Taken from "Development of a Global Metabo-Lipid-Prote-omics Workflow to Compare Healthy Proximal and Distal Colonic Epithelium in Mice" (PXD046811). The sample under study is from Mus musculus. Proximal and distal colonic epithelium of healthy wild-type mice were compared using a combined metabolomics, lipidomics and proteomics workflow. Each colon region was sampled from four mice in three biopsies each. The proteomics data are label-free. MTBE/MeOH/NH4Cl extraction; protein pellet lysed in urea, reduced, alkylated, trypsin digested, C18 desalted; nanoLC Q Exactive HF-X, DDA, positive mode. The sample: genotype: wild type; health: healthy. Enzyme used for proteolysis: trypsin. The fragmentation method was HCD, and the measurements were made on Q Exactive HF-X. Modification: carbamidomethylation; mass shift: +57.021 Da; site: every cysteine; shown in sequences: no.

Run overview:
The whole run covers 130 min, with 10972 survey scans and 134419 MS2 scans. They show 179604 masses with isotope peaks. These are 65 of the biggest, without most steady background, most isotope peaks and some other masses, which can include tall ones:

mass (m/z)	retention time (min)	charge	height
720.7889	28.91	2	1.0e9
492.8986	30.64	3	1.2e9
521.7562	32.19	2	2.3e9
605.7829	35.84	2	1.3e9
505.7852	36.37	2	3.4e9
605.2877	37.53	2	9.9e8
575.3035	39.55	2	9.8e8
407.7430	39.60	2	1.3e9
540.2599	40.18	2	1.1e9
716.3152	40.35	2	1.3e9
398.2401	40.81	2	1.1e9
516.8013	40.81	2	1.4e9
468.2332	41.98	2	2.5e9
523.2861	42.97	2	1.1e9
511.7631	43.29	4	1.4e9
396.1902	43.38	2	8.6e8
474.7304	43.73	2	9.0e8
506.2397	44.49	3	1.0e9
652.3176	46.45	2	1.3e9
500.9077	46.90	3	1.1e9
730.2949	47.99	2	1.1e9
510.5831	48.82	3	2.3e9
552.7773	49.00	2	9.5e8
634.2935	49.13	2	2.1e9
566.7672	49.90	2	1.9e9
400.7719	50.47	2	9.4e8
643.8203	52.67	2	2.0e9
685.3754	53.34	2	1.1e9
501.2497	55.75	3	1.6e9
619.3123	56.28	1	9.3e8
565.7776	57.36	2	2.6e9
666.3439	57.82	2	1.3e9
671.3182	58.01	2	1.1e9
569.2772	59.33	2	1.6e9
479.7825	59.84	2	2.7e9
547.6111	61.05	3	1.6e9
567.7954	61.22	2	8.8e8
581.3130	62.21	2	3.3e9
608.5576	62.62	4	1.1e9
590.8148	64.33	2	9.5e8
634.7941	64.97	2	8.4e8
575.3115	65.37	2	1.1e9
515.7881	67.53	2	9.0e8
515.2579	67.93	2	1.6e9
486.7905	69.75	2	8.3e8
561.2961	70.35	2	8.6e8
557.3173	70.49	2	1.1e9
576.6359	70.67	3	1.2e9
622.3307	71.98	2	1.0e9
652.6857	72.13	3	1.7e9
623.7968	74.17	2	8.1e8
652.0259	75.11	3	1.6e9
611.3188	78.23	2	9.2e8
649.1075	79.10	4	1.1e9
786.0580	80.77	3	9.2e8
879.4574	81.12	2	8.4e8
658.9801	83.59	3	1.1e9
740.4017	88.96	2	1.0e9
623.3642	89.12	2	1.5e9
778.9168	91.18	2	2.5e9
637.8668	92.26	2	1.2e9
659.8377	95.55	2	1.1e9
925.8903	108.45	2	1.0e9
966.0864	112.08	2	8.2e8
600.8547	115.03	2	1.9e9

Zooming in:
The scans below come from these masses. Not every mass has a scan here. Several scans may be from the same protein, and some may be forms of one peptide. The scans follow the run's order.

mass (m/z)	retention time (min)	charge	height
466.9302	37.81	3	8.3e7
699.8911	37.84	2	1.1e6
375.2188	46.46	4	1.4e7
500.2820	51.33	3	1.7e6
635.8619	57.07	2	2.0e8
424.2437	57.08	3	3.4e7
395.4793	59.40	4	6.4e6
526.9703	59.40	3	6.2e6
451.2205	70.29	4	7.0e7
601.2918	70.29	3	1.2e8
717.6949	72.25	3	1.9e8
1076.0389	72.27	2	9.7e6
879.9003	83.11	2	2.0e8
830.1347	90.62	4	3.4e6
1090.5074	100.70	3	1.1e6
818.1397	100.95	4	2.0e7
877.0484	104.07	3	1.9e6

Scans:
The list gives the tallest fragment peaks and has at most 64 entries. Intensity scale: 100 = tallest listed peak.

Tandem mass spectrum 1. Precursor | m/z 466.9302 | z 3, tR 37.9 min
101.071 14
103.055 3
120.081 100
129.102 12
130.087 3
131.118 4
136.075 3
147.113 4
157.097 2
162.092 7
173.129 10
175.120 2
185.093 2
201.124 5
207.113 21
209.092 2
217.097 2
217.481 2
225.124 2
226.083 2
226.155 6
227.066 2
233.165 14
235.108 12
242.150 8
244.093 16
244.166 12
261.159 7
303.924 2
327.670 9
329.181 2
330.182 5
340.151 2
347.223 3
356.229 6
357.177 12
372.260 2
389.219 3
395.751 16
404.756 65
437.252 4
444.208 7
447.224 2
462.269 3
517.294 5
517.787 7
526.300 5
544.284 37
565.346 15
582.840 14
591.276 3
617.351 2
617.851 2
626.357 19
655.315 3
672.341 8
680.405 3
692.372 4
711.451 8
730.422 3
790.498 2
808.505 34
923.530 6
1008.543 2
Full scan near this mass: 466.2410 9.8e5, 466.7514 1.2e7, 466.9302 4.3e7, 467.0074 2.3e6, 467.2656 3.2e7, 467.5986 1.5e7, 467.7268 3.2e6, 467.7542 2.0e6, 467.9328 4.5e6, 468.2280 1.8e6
ID: FSLQDPPNKKPK - 99%
Annotation:
101.071 imm Q
120.081 imm F
129.102 y1-H2O+
130.087 y1-NH3+
147.113 y1+
173.129 int. SL-CO
201.124 int. SL
207.113 a2+
217.097 b2-H2O+
226.155 y2-H2O+
235.108 b2+
242.150 int. LQ
244.093 int. QD
244.166 y2+
329.181 int. SLQ
330.182 b3-H2O+
356.229 y6++
357.177 int. LQD
372.260 y3+
404.756 y7++
437.252 int. PPNK
444.208 int. SLQD
462.269 y8++
517.294 y9-H2O++
517.787 y9-NH3++
526.300 y9++
565.346 int. PPNKK
582.840 y10++
591.276 b5+
617.351 y11-H2O++
617.851 y11-H2O++ isotope
626.357 y11++
711.451 y6+
808.505 y7+
923.530 y8+

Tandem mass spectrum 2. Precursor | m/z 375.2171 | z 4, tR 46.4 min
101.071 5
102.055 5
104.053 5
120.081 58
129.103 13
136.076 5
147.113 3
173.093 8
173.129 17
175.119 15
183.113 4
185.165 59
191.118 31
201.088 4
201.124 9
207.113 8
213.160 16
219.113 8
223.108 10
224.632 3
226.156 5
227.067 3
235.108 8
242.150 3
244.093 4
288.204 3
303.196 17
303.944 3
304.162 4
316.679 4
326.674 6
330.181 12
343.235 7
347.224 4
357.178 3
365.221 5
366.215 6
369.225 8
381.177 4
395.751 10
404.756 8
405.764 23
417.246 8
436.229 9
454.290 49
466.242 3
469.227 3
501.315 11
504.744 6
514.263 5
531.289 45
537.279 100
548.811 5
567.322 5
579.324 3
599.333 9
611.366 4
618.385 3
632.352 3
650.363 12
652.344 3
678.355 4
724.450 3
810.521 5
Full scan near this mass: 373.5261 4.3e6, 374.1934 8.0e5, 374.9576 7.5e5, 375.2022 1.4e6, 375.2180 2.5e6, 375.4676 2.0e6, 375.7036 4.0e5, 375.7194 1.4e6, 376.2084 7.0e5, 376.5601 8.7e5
Against scan 1, the neutral mass is about 99.07 Da heavier. Recurring here: scan 1's b2+. Shifted by that mass, divided by the ion's charge: that scan's y2+ to 343.235 (y3+ here), y6+ to 810.521 (y7+ here), y6++ to 405.764 (y7++ here), y7++ to 454.290 (y8++ here).
ID: FSLQDPPNKKPKV - 90%
Annotation:
101.071 imm Q
120.081 imm F
207.113 a2+
235.108 b2+
303.196 y8+++
330.181 b3-H2O+
343.235 y3+
357.178 int. LQD
405.764 y7++
454.290 y8++
514.263 b9++
567.322 y10-NH3++
810.521 y7+

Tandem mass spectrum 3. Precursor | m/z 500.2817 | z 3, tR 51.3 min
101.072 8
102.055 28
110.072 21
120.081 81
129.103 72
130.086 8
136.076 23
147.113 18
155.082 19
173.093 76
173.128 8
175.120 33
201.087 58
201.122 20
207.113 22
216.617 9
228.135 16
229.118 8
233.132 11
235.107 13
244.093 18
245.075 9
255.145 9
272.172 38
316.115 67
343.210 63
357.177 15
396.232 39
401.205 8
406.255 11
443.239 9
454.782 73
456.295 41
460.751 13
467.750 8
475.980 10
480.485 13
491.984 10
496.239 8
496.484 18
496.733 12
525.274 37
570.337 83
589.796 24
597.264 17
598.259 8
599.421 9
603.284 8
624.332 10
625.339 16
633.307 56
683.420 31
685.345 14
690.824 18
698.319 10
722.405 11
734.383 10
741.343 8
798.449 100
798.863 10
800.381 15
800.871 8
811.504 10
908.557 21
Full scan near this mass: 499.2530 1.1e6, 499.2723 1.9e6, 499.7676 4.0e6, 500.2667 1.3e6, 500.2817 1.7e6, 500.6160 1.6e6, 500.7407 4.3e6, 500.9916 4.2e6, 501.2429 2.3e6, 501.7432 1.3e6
ID: FSLQDPPN[Deamidated]KKPKV - 45%
Annotation:
101.072 imm Q
120.081 imm F
207.113 a2+
235.107 b2+
406.255 y7++
454.782 y8++
599.421 y5+
811.504 y7+
908.557 y8+

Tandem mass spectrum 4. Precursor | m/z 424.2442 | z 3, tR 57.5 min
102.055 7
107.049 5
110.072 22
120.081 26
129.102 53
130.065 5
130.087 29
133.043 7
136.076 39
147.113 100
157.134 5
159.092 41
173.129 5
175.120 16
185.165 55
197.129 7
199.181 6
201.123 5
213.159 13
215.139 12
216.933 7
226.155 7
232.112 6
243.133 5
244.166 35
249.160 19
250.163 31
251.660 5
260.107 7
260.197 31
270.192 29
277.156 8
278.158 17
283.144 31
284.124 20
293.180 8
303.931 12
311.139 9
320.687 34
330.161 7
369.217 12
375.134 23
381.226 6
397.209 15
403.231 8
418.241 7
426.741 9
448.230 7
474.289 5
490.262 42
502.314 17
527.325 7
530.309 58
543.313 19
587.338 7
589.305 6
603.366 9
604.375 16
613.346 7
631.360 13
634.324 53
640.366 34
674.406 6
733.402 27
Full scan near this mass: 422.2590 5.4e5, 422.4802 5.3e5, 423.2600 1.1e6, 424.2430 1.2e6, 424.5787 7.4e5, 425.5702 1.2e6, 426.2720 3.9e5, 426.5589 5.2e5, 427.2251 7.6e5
ID: RIPYTPGEIPK - 99%
Annotation:
102.055 imm E
129.102 y1-H2O+
130.087 y1-NH3+
136.076 imm Y
147.113 y1+
175.120 b3-H2O++
226.155 y2-H2O+
244.166 y2+
270.192 b2+
284.124 int. PGE
320.687 y6++
397.209 int. PGEI
418.241 p-H2O+++
502.314 a4+
530.309 b4+
543.313 y5+
603.366 a5+
613.346 b5-H2O+
631.360 b5+
640.366 y6+

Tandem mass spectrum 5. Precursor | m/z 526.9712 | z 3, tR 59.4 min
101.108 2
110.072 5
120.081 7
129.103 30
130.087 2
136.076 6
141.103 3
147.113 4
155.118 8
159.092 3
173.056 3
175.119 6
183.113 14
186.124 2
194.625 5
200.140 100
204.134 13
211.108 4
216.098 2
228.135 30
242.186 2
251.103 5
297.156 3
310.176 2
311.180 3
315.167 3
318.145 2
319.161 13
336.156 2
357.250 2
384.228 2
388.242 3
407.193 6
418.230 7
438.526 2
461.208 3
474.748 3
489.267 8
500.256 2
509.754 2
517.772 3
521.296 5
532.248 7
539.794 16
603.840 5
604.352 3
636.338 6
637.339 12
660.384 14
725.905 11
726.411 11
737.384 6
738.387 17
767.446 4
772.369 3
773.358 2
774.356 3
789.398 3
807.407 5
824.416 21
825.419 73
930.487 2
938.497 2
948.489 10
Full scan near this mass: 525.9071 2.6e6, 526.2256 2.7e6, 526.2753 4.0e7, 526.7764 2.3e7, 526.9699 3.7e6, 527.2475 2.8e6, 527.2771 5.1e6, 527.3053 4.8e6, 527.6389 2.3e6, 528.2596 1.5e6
ID: KMLKPAFIFDGRR - 90%
Annotation:
101.108 a1+
120.081 imm F
175.119 y1+
194.625 y3++
388.242 y3+
521.296 p-NH3+++
539.794 y9++
603.840 y10++
660.384 y11++
725.905 y12++
726.411 y12++ isotope
Probably mixed in: NLSTFAVDGK, charge 2, m/z 526.28; its peaks: y1+ 147.113, y2+ 204.134, b2+ 228.135, b3+ 315.167, y3+ 319.161, y4+ 418.230, y5+ 489.267, y6+ 636.338, y7+ 737.384, y8+ 824.416

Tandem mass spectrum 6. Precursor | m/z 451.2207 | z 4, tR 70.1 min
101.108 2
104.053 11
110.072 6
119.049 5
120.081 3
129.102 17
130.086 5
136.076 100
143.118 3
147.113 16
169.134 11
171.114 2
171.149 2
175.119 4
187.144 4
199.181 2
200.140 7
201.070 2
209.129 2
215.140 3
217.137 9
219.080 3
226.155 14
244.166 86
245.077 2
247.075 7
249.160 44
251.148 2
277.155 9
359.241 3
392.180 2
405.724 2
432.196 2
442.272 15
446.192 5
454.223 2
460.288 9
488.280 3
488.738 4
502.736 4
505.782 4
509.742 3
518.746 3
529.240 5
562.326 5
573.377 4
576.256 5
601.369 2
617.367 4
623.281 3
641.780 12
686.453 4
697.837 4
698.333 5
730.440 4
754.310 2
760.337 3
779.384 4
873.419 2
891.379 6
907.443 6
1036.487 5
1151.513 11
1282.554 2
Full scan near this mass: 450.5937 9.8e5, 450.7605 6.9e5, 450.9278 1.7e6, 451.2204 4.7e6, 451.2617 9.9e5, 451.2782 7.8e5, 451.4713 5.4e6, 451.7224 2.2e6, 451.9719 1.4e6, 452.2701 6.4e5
ID: YLMDEGAHLHIYDPK - 90%
Annotation:
101.108 imm K
104.053 imm M
110.072 imm H
129.102 y1-H2O+
130.086 y1-NH3+
136.076 imm Y
147.113 y1+
219.080 int. MD-CO
226.155 y2-H2O+
244.166 y2+
245.077 int. DE
247.075 int. MD
249.160 a2+
251.148 int. HL
277.155 b2+
392.180 int. IYD
529.240 int. HIYD
697.837 y12++
698.333 y12++ isotope

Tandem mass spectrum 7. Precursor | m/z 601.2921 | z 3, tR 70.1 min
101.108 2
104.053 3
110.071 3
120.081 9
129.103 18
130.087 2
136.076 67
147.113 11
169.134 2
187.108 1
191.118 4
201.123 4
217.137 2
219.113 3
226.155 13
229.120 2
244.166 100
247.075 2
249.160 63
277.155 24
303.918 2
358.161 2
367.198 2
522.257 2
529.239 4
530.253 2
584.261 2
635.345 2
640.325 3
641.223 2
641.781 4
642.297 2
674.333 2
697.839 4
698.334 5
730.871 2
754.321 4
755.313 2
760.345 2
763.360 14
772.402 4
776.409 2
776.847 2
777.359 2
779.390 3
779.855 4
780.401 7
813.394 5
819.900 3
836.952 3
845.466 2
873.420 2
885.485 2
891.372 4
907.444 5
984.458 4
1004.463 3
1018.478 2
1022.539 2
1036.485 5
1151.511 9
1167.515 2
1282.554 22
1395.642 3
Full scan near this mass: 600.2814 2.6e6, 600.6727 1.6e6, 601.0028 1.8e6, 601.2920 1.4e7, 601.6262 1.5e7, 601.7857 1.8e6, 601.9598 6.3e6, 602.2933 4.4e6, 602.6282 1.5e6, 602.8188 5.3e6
The same neutral mass as scan 6, in a different charge state and at about the same time. The peaks in common include scan 6's b2+, y1+, y2+ and y12++.
ID: YLMDEGAHLHIYDPK - 99%
Annotation:
101.108 imm K
104.053 imm M
110.071 imm H
129.103 y1-H2O+
130.087 y1-NH3+
136.076 imm Y
147.113 y1+
226.155 y2-H2O+
244.166 y2+
247.075 int. MD
249.160 a2+
277.155 b2+
522.257 y4+
529.239 int. HIYD
635.345 y5+
640.325 y11++
697.839 y12++
763.360 y13++
772.402 y6+
779.855 b13++
819.900 y14++
885.485 y7+
1022.539 y8+

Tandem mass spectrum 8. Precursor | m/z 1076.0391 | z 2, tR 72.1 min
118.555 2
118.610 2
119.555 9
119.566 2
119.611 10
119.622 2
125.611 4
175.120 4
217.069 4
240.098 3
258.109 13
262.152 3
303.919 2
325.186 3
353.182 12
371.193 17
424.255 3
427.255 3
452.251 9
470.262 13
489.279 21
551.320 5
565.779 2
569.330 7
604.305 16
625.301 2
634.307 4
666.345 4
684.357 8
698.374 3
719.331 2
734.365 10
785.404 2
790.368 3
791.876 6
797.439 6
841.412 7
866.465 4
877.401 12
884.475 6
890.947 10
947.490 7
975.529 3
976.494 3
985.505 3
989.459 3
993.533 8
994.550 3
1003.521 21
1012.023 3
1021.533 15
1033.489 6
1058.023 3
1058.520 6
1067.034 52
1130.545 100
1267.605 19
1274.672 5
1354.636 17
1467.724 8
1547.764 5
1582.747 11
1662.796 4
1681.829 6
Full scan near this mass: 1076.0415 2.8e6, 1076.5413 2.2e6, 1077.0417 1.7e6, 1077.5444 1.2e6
ID: EQIVVDLSHPGVSADDQVSR - 99%
Annotation:
175.120 y1+
240.098 b2-H2O+
258.109 b2+
262.152 y2+
353.182 b3-H2O+
371.193 b3+
427.255 int. IVVD
452.251 b4-H2O+
470.262 b4+
489.279 y4+
551.320 b5-H2O+
565.779 y11++
569.330 b5+
604.305 y5+
625.301 y12-H2O++
634.307 y12++
666.345 b6-H2O+
684.357 b6+
719.331 y6+
734.365 y14++
790.368 y7+
791.876 y15++
797.439 b7+
841.412 y16++
866.465 b8-H2O+
877.401 y8+
884.475 b8+
890.947 y17++
947.490 y18++
993.533 a9+
1003.521 b9-H2O+
1021.533 b9+
1033.489 y10+
1067.034 p-H2O++
1130.545 y11+
1267.605 y12+
1274.672 b12+
1354.636 y13+
1467.724 y14+
1547.764 b15+
1582.747 y15+
1662.796 b16+
1681.829 y16+

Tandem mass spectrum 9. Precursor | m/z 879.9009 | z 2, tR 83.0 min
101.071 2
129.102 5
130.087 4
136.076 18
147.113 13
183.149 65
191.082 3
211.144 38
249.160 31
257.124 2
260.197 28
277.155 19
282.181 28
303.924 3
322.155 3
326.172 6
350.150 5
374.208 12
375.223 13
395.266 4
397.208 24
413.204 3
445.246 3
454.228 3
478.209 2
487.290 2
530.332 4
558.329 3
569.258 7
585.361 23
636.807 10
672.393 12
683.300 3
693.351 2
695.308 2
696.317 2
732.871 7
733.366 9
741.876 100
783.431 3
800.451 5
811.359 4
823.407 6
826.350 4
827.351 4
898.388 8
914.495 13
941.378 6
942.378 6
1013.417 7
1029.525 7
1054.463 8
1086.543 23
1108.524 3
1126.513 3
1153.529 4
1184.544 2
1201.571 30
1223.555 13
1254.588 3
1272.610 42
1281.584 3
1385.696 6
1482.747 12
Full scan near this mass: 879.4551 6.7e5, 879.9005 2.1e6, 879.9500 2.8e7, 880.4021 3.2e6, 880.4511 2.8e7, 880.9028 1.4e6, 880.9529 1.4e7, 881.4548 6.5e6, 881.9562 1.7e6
ID: YWQQVIDMNDYQR - 90%
Annotation:
101.071 imm Q
136.076 imm Y
322.155 a2+
350.150 b2+
478.209 b3+
695.308 y5+
696.317 y11-H2O++
826.350 y6+
941.378 y7+
942.378 y7+ isotope
1054.463 y8+
1153.529 y9+
1281.584 y10+

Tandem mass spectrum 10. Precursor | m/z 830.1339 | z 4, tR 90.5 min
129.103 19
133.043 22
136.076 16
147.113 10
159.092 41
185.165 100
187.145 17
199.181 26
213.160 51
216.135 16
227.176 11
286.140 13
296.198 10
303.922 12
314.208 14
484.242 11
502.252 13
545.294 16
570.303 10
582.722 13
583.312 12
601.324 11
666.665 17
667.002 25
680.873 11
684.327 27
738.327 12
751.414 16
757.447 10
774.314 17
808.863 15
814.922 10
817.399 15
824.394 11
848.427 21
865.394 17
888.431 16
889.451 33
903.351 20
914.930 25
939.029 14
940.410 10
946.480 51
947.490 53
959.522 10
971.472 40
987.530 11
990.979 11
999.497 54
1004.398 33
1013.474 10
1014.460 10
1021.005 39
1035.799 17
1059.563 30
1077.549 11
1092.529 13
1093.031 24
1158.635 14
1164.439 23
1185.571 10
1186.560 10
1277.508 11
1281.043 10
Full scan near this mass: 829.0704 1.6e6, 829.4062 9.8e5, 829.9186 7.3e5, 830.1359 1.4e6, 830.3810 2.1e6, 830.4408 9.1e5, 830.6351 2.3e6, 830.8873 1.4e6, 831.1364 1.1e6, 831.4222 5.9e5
ID: LVTISKDPYEACDGAHALVICTEW[Dioxidation]DM[Oxidation]FK - 40%
Annotation:
129.103 y1-H2O+
133.043 imm C(cam)
136.076 imm Y
147.113 y1+
159.092 imm W
185.165 a2+
213.160 b2+
216.135 int. SK
296.198 b3-H2O+
314.208 b3+
582.722 y8++
757.447 b7+
774.314 y5+
903.351 y6+
914.930 b17++
940.410 y7-CH4SO+
971.472 b18++
1004.398 y7+
1021.005 b19++
1035.799 y26+++
1077.549 b20++
1164.439 y8+
1277.508 y9+
1281.043 y21++

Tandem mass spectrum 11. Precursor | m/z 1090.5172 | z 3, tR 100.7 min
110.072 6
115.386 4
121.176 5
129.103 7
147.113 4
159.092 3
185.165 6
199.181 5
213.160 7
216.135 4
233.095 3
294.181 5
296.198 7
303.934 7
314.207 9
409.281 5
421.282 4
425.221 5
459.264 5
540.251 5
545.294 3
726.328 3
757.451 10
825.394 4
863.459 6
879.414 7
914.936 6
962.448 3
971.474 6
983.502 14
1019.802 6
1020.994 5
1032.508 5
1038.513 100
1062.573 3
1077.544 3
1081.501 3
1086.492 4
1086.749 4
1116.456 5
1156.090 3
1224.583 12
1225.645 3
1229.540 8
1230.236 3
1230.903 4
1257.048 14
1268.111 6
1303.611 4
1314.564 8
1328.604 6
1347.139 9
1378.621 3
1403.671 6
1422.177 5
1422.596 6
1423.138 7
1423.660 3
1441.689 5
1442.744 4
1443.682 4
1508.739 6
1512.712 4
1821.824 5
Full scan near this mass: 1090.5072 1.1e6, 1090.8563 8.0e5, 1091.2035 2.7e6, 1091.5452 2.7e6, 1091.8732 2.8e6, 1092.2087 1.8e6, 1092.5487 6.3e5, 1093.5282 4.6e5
ID: LVTISKDPYEACDGAHALVICTEWDMFK - 99%
Annotation:
110.072 imm H
129.103 y1-H2O+
147.113 y1+
159.092 imm W
185.165 a2+
213.160 b2+
294.181 y2+
296.198 b3-H2O+
314.207 b3+
409.281 b4-H2O+
425.221 y3+
540.251 y4+
726.328 y5+
757.451 b7+
825.394 y13++
879.414 b16++
914.936 b17++
971.474 b18++
1019.802 y26+++
1020.994 b19++
1077.544 b20++
1116.456 y8+
1229.540 y9+
1257.048 y21++
1314.564 y22++
1328.604 y10+
1378.621 y23++
1423.660 y11-H2O+
1441.689 y11+
1512.712 y12+

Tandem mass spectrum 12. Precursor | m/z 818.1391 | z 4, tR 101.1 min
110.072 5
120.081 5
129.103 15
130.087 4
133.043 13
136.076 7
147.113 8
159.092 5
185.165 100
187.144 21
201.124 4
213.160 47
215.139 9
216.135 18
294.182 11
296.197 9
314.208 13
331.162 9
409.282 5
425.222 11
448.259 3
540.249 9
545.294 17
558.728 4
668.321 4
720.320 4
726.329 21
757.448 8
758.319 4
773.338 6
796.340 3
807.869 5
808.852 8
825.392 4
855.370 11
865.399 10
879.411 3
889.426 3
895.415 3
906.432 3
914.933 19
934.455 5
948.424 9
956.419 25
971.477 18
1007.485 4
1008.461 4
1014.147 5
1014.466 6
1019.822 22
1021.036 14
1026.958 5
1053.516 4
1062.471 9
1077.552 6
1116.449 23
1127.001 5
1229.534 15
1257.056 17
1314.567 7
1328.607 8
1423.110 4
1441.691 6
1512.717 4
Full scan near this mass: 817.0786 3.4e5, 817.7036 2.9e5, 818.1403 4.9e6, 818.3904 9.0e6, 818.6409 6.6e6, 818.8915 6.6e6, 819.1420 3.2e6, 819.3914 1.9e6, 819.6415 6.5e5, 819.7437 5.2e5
The same neutral mass as scan 11, in a different charge state and at about the same time. Shared peaks include that scan's y8+, y9+, y10+, y11+, y12+, y13++, y21++ and y22++.
ID: LVTISKDPYEACDGAHALVICTEWDMFK - 99%
Annotation:
110.072 imm H
120.081 imm F
129.103 y1-H2O+
130.087 y1-NH3+
133.043 imm C(cam)
136.076 imm Y
147.113 y1+
159.092 imm W
185.165 a2+
187.144 int. TI-CO
201.124 int. VT
213.160 b2+
215.139 int. TI
216.135 int. SK
294.182 y2+
296.197 b3-H2O+
314.208 b3+
331.162 int. SKD
409.282 b4-H2O+
425.222 y3+
540.249 y4+
558.728 y8++
726.329 y5+
757.448 b7+
825.392 y13++
855.370 y6+
879.411 b16++
889.426 y15++
914.933 b17++
948.424 y24+++
956.419 y7+
971.477 b18++
1026.958 y17++
1062.471 y18++
1077.552 b20++
1116.449 y8+
1127.001 y19++
1229.534 y9+
1257.056 y21++
1314.567 y22++
1328.607 y10+
1441.691 y11+
1512.717 y12+

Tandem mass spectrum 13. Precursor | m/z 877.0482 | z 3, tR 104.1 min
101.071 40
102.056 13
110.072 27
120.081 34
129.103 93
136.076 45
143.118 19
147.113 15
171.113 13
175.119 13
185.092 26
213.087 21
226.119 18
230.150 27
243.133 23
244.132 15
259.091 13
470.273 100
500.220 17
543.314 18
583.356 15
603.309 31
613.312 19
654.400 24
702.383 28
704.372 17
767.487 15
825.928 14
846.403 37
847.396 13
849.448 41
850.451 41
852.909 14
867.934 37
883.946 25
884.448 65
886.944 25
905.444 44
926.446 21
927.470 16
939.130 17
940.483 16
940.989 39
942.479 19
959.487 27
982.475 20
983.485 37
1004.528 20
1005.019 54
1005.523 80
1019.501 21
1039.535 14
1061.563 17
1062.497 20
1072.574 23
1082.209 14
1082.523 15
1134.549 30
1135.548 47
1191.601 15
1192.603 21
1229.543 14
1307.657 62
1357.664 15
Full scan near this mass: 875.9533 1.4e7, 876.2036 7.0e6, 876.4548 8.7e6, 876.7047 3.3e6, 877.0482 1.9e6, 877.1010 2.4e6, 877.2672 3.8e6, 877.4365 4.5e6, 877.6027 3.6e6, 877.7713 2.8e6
ID: DPYEACDGAHALVICTEWDMFK as its M+1 isotope - 40%
Annotation:
102.056 imm E
110.072 imm H
120.081 imm F
129.103 y1-H2O+
136.076 imm Y
147.113 y1+
185.092 a2+
213.087 b2+
1229.543 y9+

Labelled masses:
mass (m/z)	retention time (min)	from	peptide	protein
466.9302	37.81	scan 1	FSLQDPPNKKPK	Ugdh
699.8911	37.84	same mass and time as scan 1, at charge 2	FSLQDPPNKKPK	Ugdh
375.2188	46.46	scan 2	FSLQDPPNKKPKV	Ugdh
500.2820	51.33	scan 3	FSLQDPPN[Deamidated]KKPKV (only a guess)	Ugdh, if the peptide is right
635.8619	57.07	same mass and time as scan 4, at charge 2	RIPYTPGEIPK	Ugdh
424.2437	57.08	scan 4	RIPYTPGEIPK	Ugdh
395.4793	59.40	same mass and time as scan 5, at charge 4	KMLKPAFIFDGRR	Ugdh
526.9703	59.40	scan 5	KMLKPAFIFDGRR	Ugdh
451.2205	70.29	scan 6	YLMDEGAHLHIYDPK	Ugdh
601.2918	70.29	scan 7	YLMDEGAHLHIYDPK	Ugdh
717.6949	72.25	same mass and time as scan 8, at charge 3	EQIVVDLSHPGVSADDQVSR	Ugdh
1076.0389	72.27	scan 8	EQIVVDLSHPGVSADDQVSR	Ugdh
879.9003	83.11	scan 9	YWQQVIDMNDYQR	Ugdh
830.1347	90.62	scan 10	LVTISKDPYEACDGAHALVICTEW[Dioxidation]DM[Oxidation]FK (only a guess)	Ugdh, if the peptide is right
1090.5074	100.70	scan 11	LVTISKDPYEACDGAHALVICTEWDMFK	Ugdh
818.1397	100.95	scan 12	LVTISKDPYEACDGAHALVICTEWDMFK	Ugdh
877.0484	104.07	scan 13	DPYEACDGAHALVICTEWDMFK as its M+1 isotope (only a guess)	Ugdh, if the peptide is right

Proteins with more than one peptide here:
- Scans 1, 2, 4, 5, 6, 7, 8, 9, 11 and 12: 8 peptides of UDP-glucose 6-dehydrogenase (Ugdh, O70475). These scans cover residues 299-311, 356-370, 374-421, 431-443 and 470-493 of its 493 residues. Scans 3, 10 and 13 may belong here too.